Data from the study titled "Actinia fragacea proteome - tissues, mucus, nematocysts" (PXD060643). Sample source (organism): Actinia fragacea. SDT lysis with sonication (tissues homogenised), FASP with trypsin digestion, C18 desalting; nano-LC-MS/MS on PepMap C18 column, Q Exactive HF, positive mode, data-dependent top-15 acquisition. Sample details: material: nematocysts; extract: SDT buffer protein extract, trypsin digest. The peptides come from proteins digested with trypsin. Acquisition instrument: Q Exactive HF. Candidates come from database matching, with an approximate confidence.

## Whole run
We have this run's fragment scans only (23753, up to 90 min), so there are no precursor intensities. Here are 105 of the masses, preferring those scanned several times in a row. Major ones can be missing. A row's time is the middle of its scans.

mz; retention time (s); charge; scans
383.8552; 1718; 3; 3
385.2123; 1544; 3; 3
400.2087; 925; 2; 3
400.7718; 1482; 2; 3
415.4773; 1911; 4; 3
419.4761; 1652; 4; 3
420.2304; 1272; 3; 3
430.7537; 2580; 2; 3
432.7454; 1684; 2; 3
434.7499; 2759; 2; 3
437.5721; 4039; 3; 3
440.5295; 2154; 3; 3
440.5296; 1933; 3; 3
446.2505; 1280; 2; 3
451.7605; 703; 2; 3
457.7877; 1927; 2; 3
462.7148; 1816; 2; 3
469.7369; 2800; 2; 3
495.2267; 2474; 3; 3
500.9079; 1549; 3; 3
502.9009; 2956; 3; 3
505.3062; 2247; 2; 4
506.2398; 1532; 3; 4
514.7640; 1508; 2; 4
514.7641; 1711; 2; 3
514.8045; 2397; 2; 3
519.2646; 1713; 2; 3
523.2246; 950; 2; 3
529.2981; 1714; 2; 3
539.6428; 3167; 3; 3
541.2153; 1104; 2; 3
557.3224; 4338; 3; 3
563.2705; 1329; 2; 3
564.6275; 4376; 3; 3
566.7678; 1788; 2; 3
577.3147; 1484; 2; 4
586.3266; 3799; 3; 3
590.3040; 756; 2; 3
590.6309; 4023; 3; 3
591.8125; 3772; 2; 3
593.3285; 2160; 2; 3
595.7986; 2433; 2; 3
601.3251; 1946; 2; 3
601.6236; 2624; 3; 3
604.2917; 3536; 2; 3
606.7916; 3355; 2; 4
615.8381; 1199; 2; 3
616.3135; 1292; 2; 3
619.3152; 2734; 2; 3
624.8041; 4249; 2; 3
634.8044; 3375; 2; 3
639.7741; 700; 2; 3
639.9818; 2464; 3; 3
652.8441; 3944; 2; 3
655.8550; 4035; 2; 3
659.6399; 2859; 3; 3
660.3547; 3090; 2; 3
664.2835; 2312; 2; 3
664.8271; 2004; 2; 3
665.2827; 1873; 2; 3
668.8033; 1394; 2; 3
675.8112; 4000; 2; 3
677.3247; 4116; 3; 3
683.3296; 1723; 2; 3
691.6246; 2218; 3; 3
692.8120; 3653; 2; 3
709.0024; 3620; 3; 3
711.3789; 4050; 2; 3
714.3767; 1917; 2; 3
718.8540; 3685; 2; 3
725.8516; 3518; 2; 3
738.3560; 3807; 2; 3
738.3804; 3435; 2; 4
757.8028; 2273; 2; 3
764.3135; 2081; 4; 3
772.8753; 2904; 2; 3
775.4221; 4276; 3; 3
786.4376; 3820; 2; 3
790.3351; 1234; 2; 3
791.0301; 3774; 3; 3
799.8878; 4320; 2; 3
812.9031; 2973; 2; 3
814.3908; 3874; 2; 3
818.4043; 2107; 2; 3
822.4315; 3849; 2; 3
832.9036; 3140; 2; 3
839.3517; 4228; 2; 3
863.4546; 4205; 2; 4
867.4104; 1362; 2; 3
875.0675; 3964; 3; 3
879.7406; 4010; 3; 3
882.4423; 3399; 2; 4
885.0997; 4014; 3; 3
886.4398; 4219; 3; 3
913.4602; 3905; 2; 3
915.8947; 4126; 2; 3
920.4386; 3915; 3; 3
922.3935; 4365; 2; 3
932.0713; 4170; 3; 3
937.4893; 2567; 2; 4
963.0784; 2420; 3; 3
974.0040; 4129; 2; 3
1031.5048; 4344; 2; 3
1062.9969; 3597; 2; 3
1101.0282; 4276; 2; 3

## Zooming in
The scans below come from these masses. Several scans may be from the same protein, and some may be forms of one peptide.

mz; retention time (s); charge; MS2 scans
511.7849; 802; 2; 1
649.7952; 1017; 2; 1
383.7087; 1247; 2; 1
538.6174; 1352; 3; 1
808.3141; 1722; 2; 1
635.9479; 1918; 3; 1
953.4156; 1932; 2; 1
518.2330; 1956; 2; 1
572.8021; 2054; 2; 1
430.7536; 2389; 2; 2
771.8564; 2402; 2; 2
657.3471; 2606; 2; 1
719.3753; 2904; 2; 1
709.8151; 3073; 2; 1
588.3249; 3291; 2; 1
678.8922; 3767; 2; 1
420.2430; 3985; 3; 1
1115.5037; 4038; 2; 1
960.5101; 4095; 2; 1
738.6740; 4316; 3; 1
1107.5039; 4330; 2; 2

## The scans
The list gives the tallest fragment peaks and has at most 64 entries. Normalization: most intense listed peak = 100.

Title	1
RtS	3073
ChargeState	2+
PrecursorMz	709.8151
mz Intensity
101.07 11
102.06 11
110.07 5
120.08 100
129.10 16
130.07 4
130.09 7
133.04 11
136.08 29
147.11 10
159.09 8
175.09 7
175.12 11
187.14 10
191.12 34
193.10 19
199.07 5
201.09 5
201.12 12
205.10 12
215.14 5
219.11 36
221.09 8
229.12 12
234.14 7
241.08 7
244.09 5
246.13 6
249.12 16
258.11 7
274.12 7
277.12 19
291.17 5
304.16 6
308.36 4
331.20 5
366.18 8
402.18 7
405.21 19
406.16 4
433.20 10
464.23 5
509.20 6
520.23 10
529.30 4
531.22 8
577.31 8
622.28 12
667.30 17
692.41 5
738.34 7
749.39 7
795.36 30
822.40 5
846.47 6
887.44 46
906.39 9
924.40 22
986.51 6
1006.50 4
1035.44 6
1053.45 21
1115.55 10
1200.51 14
Peaks accounted for: imm(E) = 102.06, imm(F) = 120.08, y1-H2O = 129.10, y1-NH3 = 130.09, y1 = 147.11, a2 = 191.12, b2 = 219.11, FE-CO internal = 249.12, EGA internal = 258.11, FE internal = 277.12, y3 = 291.17, b3 = 366.18, y4 = 405.21, FEE internal = 406.16, y5 = 520.23, y6 = 667.30, y7 = 738.34, y8 = 795.36, y9-H2O = 906.39, y9 = 924.40, y10-H2O = 1035.44, y10 = 1053.45, y11 = 1200.51
Top candidate: AFFEEGAFDNSGK - 99%
Protein: Phytanoyl-CoA dioxygenase domain-containing protein 1-like (LOC116292520, A0A6P8HSR2, Actinia tenebrosa)

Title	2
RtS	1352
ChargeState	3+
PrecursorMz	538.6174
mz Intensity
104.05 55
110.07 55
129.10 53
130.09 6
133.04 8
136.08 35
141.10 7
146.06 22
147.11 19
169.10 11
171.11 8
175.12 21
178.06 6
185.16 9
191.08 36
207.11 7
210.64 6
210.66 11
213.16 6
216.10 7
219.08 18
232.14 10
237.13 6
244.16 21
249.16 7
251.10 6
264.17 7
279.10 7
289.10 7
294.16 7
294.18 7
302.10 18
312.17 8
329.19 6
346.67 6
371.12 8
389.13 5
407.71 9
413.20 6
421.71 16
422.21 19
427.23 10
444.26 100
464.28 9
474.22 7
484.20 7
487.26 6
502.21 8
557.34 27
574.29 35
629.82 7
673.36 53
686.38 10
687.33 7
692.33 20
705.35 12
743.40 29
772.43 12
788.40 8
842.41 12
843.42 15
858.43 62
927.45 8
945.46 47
Peaks accounted for: imm(H) = 110.07, imm(Y) = 136.08, y1 = 175.12, y4-NH3++ = 207.11, y2 = 232.14, y3-NH3 = 312.17, y3 = 329.19, b7-NH3++ = 413.20, b7++ = 421.71, GQHV internal = 422.21, y5 = 487.26, y6 = 574.29, y7 = 673.36, b6 = 705.35, y8 = 772.43, b7 = 842.41
Top candidate: KLDYGQHVVSGTPGR - 99%
Protein: RNA helicase (LOC116302716, A0A6P8IMB1, Actinia tenebrosa)

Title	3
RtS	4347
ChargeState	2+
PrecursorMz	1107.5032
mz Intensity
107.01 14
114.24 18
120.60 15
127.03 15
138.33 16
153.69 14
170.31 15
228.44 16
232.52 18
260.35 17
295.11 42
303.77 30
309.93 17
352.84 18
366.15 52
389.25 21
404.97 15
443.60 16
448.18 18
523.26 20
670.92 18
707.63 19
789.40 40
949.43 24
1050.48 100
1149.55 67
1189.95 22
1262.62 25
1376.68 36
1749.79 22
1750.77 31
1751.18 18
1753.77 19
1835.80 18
Peaks accounted for: b2 = 295.11, b3 = 366.15, y3 = 389.25, y7 = 789.40, y8 = 949.43, y9 = 1050.48, y10 = 1149.55, y11 = 1262.62, y12 = 1376.68, y15 = 1749.79
Top candidate: YMAVDEENLVTC(cam)GLDDTIR - 99%
Protein: Actin-interacting protein 1 (LOC116298675, A0A6P8ICY5, Actinia tenebrosa)

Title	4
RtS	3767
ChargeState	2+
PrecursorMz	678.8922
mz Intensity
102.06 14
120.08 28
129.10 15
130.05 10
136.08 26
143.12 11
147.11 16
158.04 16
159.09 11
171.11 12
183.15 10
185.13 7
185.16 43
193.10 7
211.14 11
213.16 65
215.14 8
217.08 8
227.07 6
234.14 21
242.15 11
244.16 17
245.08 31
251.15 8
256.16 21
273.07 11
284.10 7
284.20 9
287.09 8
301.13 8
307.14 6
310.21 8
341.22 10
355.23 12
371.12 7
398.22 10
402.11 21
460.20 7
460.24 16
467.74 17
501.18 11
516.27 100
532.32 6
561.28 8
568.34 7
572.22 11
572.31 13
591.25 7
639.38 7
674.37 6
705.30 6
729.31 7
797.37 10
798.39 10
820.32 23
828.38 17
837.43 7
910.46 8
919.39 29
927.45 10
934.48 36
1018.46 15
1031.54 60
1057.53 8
Peaks accounted for: imm(E) = 102.06, y1-H2O = 129.10, imm(Y) = 136.08, y1 = 147.11, LP-CO internal = 183.15, a2 = 185.16, LP internal = 211.14, b2 = 213.16, LT internal = 215.14, ES internal = 217.08, y2 = 234.14, VLP internal = 310.21, y4 = 460.24, y8++ = 467.74, y9++ = 516.27, y5 = 561.28, PPYLT internal = 572.31, y6 = 674.37, y7 = 837.43, y8 = 934.48, y9 = 1031.54
Top candidate: LVLPPYLTPESK - 99%
Protein: Ribosomal protein S6 kinase (LOC116291028, A0A6P8HE74, Actinia tenebrosa)

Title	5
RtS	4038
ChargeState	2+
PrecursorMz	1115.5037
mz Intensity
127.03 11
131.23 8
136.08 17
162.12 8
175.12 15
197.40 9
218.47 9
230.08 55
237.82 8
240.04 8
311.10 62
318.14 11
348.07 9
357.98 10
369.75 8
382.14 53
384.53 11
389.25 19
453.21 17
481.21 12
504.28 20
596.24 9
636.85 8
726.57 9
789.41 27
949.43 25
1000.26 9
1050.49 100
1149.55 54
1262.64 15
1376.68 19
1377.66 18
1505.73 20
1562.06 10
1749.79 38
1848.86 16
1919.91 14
Against scan 3, the neutral mass is about 16.00 Da heavier. Recurring here: scan 3's y3, y7, y8, y9, y10, y11, y12 and y15. Shifted by that mass: scan 3's b2 to 311.10, b3 to 382.14.
Peaks accounted for: imm(Y) = 136.08, y1 = 175.12, b2 = 311.10, b3-CH4SO = 318.14, b3 = 382.14, y3 = 389.25, a4 = 453.21, b4 = 481.21, y4 = 504.28, b5 = 596.24, y7 = 789.41, y8 = 949.43, y9 = 1050.49, y10 = 1149.55, y11 = 1262.64, y12 = 1376.68, y13 = 1505.73, y15 = 1749.79, y16 = 1848.86, y17 = 1919.91
Top candidate: YM(ox)AVDEENLVTC(cam)GLDDTIR - 99%
Protein: Actin-interacting protein 1 (LOC116298675, A0A6P8ICY5, Actinia tenebrosa)

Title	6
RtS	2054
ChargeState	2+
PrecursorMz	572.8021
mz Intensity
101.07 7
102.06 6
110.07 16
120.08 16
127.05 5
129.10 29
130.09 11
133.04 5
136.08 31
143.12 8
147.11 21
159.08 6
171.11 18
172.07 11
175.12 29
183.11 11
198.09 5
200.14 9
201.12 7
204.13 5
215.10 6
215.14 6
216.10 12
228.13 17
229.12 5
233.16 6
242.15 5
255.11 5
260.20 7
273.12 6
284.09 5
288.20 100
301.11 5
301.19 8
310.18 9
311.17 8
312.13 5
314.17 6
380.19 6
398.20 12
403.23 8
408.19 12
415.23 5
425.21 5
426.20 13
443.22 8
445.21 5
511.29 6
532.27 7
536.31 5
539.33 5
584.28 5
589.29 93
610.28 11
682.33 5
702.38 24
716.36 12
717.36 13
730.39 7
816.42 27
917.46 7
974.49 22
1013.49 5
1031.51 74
Peaks accounted for: imm(E) = 102.06, a2 = 143.12, GT internal = 159.08, b2 = 171.11, y1 = 175.12, TN-H2O internal = 198.09, a3 = 200.14, DI-CO internal = 201.12, TN internal = 216.10, b3 = 228.13, DI internal = 229.12, GTN-H2O internal = 255.11, GTN internal = 273.12, y2 = 288.20, b4-H2O = 311.17, y3 = 403.23, a5 = 415.23, b5-H2O = 425.21, b5-NH3 = 426.20, b5 = 443.22, y4 = 532.27, y5 = 589.29, y6 = 702.38, y7 = 816.42, y8 = 917.46, y9 = 974.49, y10-H2O = 1013.49, y10 = 1031.51
Top candidate: IGGTNIGEDIR - 99%
Protein: RNA helicase (LOC116302716, A0A6P8IMB1, Actinia tenebrosa)

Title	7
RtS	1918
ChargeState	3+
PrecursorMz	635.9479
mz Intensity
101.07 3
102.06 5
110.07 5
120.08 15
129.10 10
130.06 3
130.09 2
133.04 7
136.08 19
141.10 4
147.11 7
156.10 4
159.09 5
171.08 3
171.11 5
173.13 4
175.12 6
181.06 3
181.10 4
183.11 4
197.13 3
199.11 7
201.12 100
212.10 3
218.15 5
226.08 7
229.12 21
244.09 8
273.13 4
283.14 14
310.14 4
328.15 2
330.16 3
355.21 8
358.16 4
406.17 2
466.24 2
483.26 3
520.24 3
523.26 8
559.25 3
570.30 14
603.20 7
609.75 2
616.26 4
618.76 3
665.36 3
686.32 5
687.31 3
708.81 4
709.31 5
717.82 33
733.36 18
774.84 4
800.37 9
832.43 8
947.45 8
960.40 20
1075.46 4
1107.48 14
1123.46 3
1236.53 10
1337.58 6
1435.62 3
Peaks accounted for: imm(Q) = 101.07, imm(E) = 102.06, imm(H) = 110.07, y1-H2O = 129.10, y1-NH3 = 130.09, imm(C(cam)) = 133.04, imm(Y) = 136.08, y1 = 147.11, PT-CO internal = 171.11, PT-H2O internal = 181.10, PT internal = 199.11, a2 = 201.12, NP internal = 212.10, y2 = 218.15, EN-H2O internal = 226.08, b2 = 229.12, EN internal = 244.09, PTE-H2O internal = 310.14, PTE internal = 328.15, a3 = 330.16, y3 = 355.21, b3 = 358.16, y4-NH3 = 466.24, y4 = 483.26, y5 = 570.30, PTEC(cam)D internal = 603.20, y10++ = 618.76, y12-H2O++ = 708.81, y12-NH3++ = 709.31, y12++ = 717.82, y6 = 733.36, y13++ = 774.84, y7 = 832.43, y8 = 947.45, y9 = 1107.48, y10 = 1236.53, y11 = 1337.58
Top candidate: DIENPTEC(cam)DVYSQHAK - 99%
Protein: Actin-interacting protein 1 (LOC116298675, A0A6P8ICY5, Actinia tenebrosa)

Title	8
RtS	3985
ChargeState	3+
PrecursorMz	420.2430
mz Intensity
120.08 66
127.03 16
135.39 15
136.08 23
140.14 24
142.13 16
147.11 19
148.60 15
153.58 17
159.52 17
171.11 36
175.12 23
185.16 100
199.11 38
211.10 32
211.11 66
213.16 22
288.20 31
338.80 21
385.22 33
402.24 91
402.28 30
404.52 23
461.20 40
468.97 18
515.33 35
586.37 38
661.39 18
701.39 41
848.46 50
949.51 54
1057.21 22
Peaks accounted for: imm(F) = 120.08, PT-CO internal = 171.11, y1 = 175.12, a2 = 185.16, PT internal = 199.11, b2 = 213.16, y2 = 288.20, y3-NH3 = 385.22, y3 = 402.24, PTFD internal = 461.20, y4 = 515.33, y5 = 586.37, y6 = 701.39, y7 = 848.46, y8 = 949.51
Top candidate: VIPTFDALNLR - 99%
Protein: RNA helicase (LOC116302716, A0A6P8IMB1, Actinia tenebrosa)

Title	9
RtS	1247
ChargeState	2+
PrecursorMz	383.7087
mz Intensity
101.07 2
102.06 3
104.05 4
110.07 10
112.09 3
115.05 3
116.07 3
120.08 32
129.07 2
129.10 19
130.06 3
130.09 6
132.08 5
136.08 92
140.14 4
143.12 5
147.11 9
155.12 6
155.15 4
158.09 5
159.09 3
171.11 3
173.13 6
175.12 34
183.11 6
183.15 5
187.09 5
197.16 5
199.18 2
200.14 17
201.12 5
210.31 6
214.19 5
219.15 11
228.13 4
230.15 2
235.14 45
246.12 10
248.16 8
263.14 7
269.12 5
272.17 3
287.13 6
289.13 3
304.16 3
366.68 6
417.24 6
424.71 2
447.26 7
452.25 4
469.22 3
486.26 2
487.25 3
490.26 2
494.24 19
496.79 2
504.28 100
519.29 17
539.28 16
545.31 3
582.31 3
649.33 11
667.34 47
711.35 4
Peaks accounted for: imm(F) = 120.08, y1-H2O = 129.10, y1-NH3 = 130.09, y1 = 147.11, a2 = 200.14, b2 = 228.13, y2-H2O = 230.15, y2 = 248.16, y4 = 452.25, y5 = 539.28
Top candidate: NLSGFTK - 90%
Protein: ER membrane protein complex subunit 7-like (LOC116299893, A0A6P8IEN6, Actinia tenebrosa)

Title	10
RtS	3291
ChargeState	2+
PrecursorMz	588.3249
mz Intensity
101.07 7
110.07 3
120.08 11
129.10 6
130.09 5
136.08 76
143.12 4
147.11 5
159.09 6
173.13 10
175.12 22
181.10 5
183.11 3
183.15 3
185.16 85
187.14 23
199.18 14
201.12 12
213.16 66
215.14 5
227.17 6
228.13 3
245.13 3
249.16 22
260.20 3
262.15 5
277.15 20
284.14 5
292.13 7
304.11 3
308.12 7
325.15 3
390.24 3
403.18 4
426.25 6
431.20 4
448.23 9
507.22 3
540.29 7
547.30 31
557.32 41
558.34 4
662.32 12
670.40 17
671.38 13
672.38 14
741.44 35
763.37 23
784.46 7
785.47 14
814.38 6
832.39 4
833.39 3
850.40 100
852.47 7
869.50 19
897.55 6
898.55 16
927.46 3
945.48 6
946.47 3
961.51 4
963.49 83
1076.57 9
Peaks accounted for: imm(W) = 159.09, IS-CO internal = 173.13, y1 = 175.12, IS-H2O internal = 183.11, a2 = 185.16, LI-CO internal = 199.18, IS internal = 201.12, b2 = 213.16, LI internal = 227.17, y2-NH3 = 245.13, y2 = 262.15, STD internal = 304.11, STDV internal = 403.18, y3-NH3 = 431.20, y3 = 448.23, y4 = 547.30, y5 = 662.32, y6 = 763.37, y7-H2O = 832.39, y7 = 850.40, y8-H2O = 945.48, y8-NH3 = 946.47, y8 = 963.49, y9 = 1076.57
Top candidate: VLISTDVWSR - 99%
Protein: RNA helicase (LOC116302716, A0A6P8IMB1, Actinia tenebrosa)
Probable second peptide in the scan: SGYQALPWVR (2+, m/z 588.81): b3 = 308.12, b5 = 507.22, y4 = 557.32, y5 = 670.40, y6 = 741.44, y7 = 869.50

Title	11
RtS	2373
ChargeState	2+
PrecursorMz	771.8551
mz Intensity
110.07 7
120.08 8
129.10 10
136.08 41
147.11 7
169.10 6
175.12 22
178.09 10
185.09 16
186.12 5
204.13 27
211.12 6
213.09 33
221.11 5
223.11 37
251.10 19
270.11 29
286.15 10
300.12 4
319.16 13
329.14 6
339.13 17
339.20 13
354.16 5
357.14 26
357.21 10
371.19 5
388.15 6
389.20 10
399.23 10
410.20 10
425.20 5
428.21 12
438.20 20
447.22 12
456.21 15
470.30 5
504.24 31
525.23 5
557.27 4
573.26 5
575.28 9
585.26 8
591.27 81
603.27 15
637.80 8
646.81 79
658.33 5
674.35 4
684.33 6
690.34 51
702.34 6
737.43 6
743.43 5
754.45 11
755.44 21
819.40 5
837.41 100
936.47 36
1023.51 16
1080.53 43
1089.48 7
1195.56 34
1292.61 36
Peaks accounted for: imm(F) = 120.08, y1-H2O = 129.10, imm(Y) = 136.08, y1 = 147.11, SP internal = 185.09, y2-H2O = 186.12, y2 = 204.13, PD internal = 213.09, a2 = 223.11, b2 = 251.10, PDG internal = 270.11, SPD internal = 300.12, y3 = 319.16, SPDG internal = 357.14, y9-H2O++ = 410.20, y5 = 447.22, PDGSV internal = 456.21, y6 = 504.24, y7-H2O = 573.26, y7 = 591.27, PDGSVF internal = 603.27, y14-H2O++ = 637.80, y14++ = 646.81, y8 = 690.34, y9-H2O = 819.40, y9 = 837.41, y10 = 936.47, y11 = 1023.51, y12 = 1080.53, y13 = 1195.56, y14 = 1292.61
Top candidate: YSPDGSVFVSGGADGK - 99%
Protein: Actin-interacting protein 1 (LOC116298675, A0A6P8ICY5, Actinia tenebrosa)

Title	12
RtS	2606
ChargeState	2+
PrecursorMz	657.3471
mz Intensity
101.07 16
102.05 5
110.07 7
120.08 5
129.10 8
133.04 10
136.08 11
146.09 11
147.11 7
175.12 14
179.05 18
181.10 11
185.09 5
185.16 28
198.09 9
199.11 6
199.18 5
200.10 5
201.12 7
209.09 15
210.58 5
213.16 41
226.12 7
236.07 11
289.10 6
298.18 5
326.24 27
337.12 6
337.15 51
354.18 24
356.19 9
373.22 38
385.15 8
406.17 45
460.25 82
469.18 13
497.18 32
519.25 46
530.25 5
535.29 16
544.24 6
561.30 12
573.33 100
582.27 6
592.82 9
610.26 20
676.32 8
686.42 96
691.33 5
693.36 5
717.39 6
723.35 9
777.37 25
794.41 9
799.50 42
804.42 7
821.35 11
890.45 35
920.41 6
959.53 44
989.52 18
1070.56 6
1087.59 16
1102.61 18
Peaks accounted for: imm(Q) = 101.07, a1 = 102.05, imm(C(cam)) = 133.04, y1 = 175.12, SP internal = 185.09, a2 = 199.11, LS internal = 201.12, b2-H2O = 209.09, PQ internal = 226.12, QC(cam) internal = 289.10, LSP internal = 298.18, b3-H2O = 337.15, y3-NH3 = 356.19, y3 = 373.22, y4 = 460.25, b4-H2O = 497.18, y9-H2O++ = 535.29, y5 = 573.33, y10++ = 592.82, b5-H2O = 610.26, y6 = 686.42, b6-H2O = 723.35, y7 = 799.50, y8 = 959.53, y9-NH3 = 1070.56, y9 = 1087.59
Top candidate: EPQC(cam)LILSPTR - 99%
Protein: RNA helicase (LOC116302716, A0A6P8IMB1, Actinia tenebrosa)

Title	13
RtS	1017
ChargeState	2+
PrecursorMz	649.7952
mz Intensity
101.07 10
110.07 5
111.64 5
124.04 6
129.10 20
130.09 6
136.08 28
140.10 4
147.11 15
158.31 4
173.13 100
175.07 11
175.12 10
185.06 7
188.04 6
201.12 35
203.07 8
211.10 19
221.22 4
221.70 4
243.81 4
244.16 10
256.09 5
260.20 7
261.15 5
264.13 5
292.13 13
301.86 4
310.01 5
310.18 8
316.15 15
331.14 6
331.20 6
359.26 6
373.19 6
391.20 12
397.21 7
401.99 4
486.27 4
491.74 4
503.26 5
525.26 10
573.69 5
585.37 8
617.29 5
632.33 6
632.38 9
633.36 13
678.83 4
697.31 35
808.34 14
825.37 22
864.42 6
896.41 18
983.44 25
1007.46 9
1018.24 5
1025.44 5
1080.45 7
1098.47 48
Peaks accounted for: imm(Q) = 101.07, y1-H2O = 129.10, y1-NH3 = 130.09, imm(Y) = 136.08, y1 = 147.11, a2 = 173.13, DS-CO internal = 175.07, DS-H2O internal = 185.06, b2 = 201.12, DS internal = 203.07, y2 = 310.18, b3 = 316.15, y3 = 397.21, y4 = 525.26, y6 = 697.31, y7-NH3 = 808.34, y7 = 825.37, y8 = 896.41, y9 = 983.44, y10-H2O = 1080.45, y10 = 1098.47
Top candidate: SLDSAQGDQSYK - 99%
Protein: Trafficking protein particle complex subunit (LOC116292419, A0A6P8HGR2, Actinia tenebrosa)

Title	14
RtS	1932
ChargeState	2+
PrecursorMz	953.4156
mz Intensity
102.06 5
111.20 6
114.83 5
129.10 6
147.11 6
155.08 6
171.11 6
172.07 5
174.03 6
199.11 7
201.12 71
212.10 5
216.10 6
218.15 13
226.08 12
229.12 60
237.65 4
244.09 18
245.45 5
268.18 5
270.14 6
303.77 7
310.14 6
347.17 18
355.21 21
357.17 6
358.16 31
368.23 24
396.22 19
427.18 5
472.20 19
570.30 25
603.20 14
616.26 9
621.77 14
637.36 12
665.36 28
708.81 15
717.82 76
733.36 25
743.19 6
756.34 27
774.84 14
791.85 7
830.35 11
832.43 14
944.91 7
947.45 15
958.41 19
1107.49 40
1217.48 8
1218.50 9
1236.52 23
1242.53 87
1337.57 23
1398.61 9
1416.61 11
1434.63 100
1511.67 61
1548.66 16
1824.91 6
The same neutral mass as scan 7, at another charge and at about the same time. Shared peaks include scan 7's y6, y7, y8, y9, y10, y11, y12++ and y13++.
Peaks accounted for: imm(E) = 102.06, y1-H2O = 129.10, y1 = 147.11, PT-CO internal = 171.11, PT internal = 199.11, a2 = 201.12, NP internal = 212.10, SQ internal = 216.10, y2 = 218.15, EN-H2O internal = 226.08, b2 = 229.12, EN internal = 244.09, y3 = 355.21, IEN internal = 357.17, b3 = 358.16, b4 = 472.20, y5 = 570.30, PTEC(cam)D internal = 603.20, y12-H2O++ = 708.81, y12++ = 717.82, y6 = 733.36, y13++ = 774.84, y14-H2O++ = 830.35, y7 = 832.43, precursor-NH3++ = 944.91, y8 = 947.45, y9 = 1107.49, y10-H2O = 1218.50, y10 = 1236.52, y11 = 1337.57, y12-H2O = 1416.61, y12 = 1434.63, y13 = 1548.66
Top candidate: DIENPTEC(cam)DVYSQHAK - 99%
Protein: Actin-interacting protein 1 (LOC116298675, A0A6P8ICY5, Actinia tenebrosa)

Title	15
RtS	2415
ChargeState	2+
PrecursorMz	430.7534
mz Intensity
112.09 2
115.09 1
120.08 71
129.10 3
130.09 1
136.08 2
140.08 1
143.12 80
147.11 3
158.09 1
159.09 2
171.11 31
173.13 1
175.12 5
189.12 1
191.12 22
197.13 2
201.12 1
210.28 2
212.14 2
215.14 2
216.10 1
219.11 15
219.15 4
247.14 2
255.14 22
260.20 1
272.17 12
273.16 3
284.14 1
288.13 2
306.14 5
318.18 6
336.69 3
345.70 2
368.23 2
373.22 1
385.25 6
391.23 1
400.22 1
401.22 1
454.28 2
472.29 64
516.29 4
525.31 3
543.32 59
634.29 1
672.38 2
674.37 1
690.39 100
Peaks accounted for: imm(R-NH3) = 112.09, imm(F) = 120.08, a2 = 143.12, y1-NH3 = 158.09, b2 = 171.11, SL-CO internal = 173.13, y1 = 175.12, FA-CO internal = 191.12, SL internal = 201.12, FA internal = 219.11, VF-CO internal = 219.15, VF internal = 247.14, y2-NH3 = 255.14, y2 = 272.17, FAS-H2O internal = 288.13, FAS internal = 306.14, b3 = 318.18, y6-H2O++ = 336.69, y6++ = 345.70, y3-NH3 = 368.23, y3 = 385.25, y4-H2O = 454.28, y4 = 472.29, y5-H2O = 525.31, y5 = 543.32, y6-H2O = 672.38, y6 = 690.39
Top candidate: AVFASLPR - 99%
Protein: Actin-interacting protein 1 (LOC116298675, A0A6P8ICY5, Actinia tenebrosa)

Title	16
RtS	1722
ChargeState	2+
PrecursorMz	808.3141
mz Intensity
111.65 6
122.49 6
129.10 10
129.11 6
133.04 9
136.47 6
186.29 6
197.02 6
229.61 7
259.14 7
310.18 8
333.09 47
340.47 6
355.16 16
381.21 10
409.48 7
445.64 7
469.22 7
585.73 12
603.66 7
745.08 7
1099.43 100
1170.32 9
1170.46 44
Peaks accounted for: imm(C(cam)) = 133.04, b3 = 333.09, y9++ = 585.73, y8 = 1099.43, y9 = 1170.46
Top candidate: GDC(cam)IAPNTC(cam)EC(cam)YR - 90%
Protein: Uncharacterized protein LOC116301621 (LOC116301621, A0A6P8IJD1, Actinia tenebrosa)

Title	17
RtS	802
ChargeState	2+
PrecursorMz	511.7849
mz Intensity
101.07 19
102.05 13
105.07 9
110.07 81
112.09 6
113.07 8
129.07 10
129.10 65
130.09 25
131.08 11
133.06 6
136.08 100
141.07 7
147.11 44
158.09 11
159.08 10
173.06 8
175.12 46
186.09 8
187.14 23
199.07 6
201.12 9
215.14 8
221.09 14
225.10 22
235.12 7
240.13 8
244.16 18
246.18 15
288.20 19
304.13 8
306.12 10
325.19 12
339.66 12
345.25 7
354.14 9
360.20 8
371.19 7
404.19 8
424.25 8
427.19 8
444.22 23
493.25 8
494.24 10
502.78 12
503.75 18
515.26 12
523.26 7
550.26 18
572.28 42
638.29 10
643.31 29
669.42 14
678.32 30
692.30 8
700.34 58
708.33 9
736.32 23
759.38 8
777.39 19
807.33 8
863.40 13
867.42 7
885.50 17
Peaks accounted for: imm(Q) = 101.07, imm(E) = 102.05, imm(H) = 110.07, y1-H2O = 129.10, y1-NH3 = 130.09, y1 = 147.11, b2 = 225.10, y2 = 246.18, PVQ internal = 325.19, b6++ = 339.66, y3 = 345.25, b3 = 354.14, PVQV internal = 424.25, precursor-H2O++ = 502.78, b5 = 550.26, y6 = 669.42, b6 = 678.32, b7-H2O = 759.38, b7 = 777.39, y8 = 885.50
Top candidate: HSEPVQVVK - 99%
Protein: Transmembrane prolyl 4-hydroxylase-like (LOC116293066, A0A6P8HUD2, Actinia tenebrosa)

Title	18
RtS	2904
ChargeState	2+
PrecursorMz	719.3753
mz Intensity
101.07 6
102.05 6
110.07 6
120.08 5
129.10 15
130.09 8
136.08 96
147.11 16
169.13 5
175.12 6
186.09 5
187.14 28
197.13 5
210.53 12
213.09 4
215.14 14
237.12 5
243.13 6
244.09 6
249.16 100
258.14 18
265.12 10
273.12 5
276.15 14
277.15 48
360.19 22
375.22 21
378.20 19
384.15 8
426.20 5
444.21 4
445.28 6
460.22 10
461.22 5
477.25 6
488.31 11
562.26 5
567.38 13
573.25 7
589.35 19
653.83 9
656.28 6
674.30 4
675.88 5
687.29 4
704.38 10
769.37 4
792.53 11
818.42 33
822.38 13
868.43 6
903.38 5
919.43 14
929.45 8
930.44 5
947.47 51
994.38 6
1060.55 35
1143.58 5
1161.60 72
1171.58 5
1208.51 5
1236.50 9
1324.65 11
Peaks accounted for: imm(E) = 102.05, y1-H2O = 129.10, y1-NH3 = 130.09, imm(Y) = 136.08, y1 = 147.11, TL-CO internal = 187.14, TL-H2O internal = 197.13, TL internal = 215.14, YT-CO internal = 237.12, LE internal = 243.13, EN internal = 244.09, a2 = 249.16, y2-H2O = 258.14, YT internal = 265.12, y2 = 276.15, b2 = 277.15, b3-H2O = 360.19, y3 = 375.22, b3 = 378.20, NDTL internal = 444.21, y4 = 488.31, y5 = 589.35, y11-H2O++ = 653.83, y6 = 704.38, y7 = 818.42, y8-H2O = 929.45, y8-NH3 = 930.44, y8 = 947.47, y9 = 1060.55, y10-H2O = 1143.58, y10 = 1161.60, y11 = 1324.65
Top candidate: IYTLENDTLVEK - 99%
Protein: Actin-interacting protein 1 (LOC116298675, A0A6P8ICY5, Actinia tenebrosa)

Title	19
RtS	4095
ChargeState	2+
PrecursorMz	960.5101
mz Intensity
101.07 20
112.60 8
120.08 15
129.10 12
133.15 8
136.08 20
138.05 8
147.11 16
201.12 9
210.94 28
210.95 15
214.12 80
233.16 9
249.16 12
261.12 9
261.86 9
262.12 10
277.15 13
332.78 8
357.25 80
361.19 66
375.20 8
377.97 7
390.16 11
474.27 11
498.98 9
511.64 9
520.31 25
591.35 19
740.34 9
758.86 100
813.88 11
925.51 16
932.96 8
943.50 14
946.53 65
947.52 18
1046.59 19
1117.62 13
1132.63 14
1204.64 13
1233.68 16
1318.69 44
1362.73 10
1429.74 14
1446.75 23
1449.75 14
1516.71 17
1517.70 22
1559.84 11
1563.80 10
Peaks accounted for: imm(Q) = 101.07, imm(F) = 120.08, y1-H2O = 129.10, imm(Y) = 136.08, y1 = 147.11, b2 = 214.12, YP internal = 261.12, NF internal = 262.12, y3 = 357.25, b3 = 361.19, NFL internal = 375.20, b4 = 474.27, y4 = 520.31, y5 = 591.35, y8 = 947.52, y9 = 1046.59, y10 = 1117.62, y11 = 1204.64, y12 = 1318.69, y13 = 1446.75, y14 = 1559.84
Top candidate: VNFLQNSAVEQVAYPLK - 90%
Protein: ER membrane protein complex subunit 7-like (LOC116299893, A0A6P8IEN6, Actinia tenebrosa)

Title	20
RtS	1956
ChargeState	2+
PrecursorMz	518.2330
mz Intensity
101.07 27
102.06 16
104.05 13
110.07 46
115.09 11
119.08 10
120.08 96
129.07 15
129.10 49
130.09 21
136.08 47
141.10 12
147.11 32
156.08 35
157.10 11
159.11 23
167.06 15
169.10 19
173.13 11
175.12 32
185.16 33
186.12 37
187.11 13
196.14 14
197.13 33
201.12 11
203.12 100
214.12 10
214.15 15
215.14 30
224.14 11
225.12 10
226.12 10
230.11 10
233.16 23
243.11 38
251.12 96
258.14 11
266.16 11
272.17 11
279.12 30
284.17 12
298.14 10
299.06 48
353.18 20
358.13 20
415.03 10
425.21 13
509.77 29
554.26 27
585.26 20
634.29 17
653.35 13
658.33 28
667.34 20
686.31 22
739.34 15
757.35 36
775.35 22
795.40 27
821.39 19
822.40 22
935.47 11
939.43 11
Peaks accounted for: imm(M) = 104.05, imm(H) = 110.07, imm(F) = 120.08, y1 = 156.08, ATG internal = 230.11, y2 = 243.11, a2 = 251.12, b2 = 279.12, y3 = 358.13, y6 = 585.26, y7 = 686.31, y8-H2O = 739.34, y8 = 757.35
Top candidate: FMATGGLDSH - 99%
Protein: Actin-interacting protein 1 (LOC116298675, A0A6P8ICY5, Actinia tenebrosa)

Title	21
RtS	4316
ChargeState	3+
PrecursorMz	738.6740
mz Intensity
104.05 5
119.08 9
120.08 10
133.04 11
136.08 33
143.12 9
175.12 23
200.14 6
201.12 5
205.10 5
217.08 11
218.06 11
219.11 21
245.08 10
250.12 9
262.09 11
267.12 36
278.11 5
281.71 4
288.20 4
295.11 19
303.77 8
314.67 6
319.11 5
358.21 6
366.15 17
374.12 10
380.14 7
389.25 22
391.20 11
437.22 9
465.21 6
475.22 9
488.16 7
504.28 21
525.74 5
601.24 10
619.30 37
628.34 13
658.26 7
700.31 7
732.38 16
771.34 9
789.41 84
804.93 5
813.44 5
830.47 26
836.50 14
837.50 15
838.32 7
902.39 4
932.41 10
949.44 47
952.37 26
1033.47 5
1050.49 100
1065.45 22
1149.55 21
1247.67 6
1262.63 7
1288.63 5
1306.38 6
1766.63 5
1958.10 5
Same neutral mass as scan 3, in a different charge state. The peaks in common include that scan's b2, b3, y3, y7, y8, y9, y10 and y11.
Peaks accounted for: imm(M) = 104.05, imm(C(cam)) = 133.04, imm(Y) = 136.08, y1 = 175.12, VT internal = 201.12, DT internal = 217.08, C(cam)G internal = 218.06, DE internal = 245.08, TC(cam) internal = 262.09, a2 = 267.12, y2 = 288.20, b2 = 295.11, TC(cam)G internal = 319.11, b3 = 366.15, DEE internal = 374.12, y3 = 389.25, a4 = 437.22, b4 = 465.21, y8++ = 475.22, DEEN internal = 488.16, y4 = 504.28, y9++ = 525.74, y5 = 619.30, y6 = 732.38, y7 = 789.41, b7 = 838.32, y8-NH3 = 932.41, y8 = 949.44, b8 = 952.37, y9 = 1050.49, b9 = 1065.45, y10 = 1149.55, y11 = 1262.63
Top candidate: YMAVDEENLVTC(cam)GLDDTIR - 99%
Protein: Actin-interacting protein 1 (LOC116298675, A0A6P8ICY5, Actinia tenebrosa)

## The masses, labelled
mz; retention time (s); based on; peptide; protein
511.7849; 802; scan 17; HSEPVQVVK; Transmembrane prolyl 4-hydroxylase-like (A0A6P8HUD2)
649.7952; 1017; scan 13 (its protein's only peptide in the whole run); SLDSAQGDQSYK; Trafficking protein particle complex subunit (A0A6P8HGR2) (rests on one peptide)
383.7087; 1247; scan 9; NLSGFTK; ER membrane protein complex subunit 7-like (A0A6P8IEN6)
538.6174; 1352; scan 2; KLDYGQHVVSGTPGR; RNA helicase (A0A6P8IMB1)
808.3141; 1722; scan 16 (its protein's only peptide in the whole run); GDC(cam)IAPNTC(cam)EC(cam)YR; Uncharacterized protein LOC116301621 (A0A6P8IJD1) (rests on one peptide)
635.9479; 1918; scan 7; DIENPTEC(cam)DVYSQHAK; Actin-interacting protein 1 (A0A6P8ICY5)
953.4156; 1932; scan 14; DIENPTEC(cam)DVYSQHAK; Actin-interacting protein 1 (A0A6P8ICY5)
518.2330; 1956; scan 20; FMATGGLDSH; Actin-interacting protein 1 (A0A6P8ICY5)
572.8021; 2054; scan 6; IGGTNIGEDIR; RNA helicase (A0A6P8IMB1)
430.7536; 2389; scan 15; AVFASLPR; Actin-interacting protein 1 (A0A6P8ICY5)
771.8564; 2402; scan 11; YSPDGSVFVSGGADGK; Actin-interacting protein 1 (A0A6P8ICY5)
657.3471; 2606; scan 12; EPQC(cam)LILSPTR; RNA helicase (A0A6P8IMB1)
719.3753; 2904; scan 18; IYTLENDTLVEK; Actin-interacting protein 1 (A0A6P8ICY5)
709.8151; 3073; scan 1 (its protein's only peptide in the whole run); AFFEEGAFDNSGK; Phytanoyl-CoA dioxygenase domain-containing protein 1-like (A0A6P8HSR2) (rests on one peptide)
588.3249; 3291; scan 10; VLISTDVWSR; RNA helicase (A0A6P8IMB1)
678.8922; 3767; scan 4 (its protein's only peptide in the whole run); LVLPPYLTPESK; Ribosomal protein S6 kinase (A0A6P8HE74) (rests on one peptide)
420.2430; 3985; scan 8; VIPTFDALNLR; RNA helicase (A0A6P8IMB1)
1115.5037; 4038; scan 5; YM(ox)AVDEENLVTC(cam)GLDDTIR; Actin-interacting protein 1 (A0A6P8ICY5)
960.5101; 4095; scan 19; VNFLQNSAVEQVAYPLK; ER membrane protein complex subunit 7-like (A0A6P8IEN6)
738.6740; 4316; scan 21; YMAVDEENLVTC(cam)GLDDTIR; Actin-interacting protein 1 (A0A6P8ICY5)
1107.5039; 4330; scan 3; YMAVDEENLVTC(cam)GLDDTIR; Actin-interacting protein 1 (A0A6P8ICY5)

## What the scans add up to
- Scans 2, 6, 8, 10 and 12: 5 peptides of RNA helicase (LOC116302716, A0A6P8IMB1, Actinia tenebrosa). These scans cover residues 33-43, 103-113, 138-163 and 327-336 of its 408 residues.
- Scans 3, 5, 7, 11, 14, 15, 18, 20 and 21: 6 peptides of Actin-interacting protein 1 (LOC116298675, A0A6P8ICY5, Actinia tenebrosa). These scans cover residues 7-14, 44-59, 197-212, 371-389, 470-481 and 546-555 of its 607 residues.
- Scans 9 and 19: 2 peptides of ER membrane protein complex subunit 7-like (LOC116299893, A0A6P8IEN6, Actinia tenebrosa). These scans cover residues 111-127 and 205-211 of its 229 residues.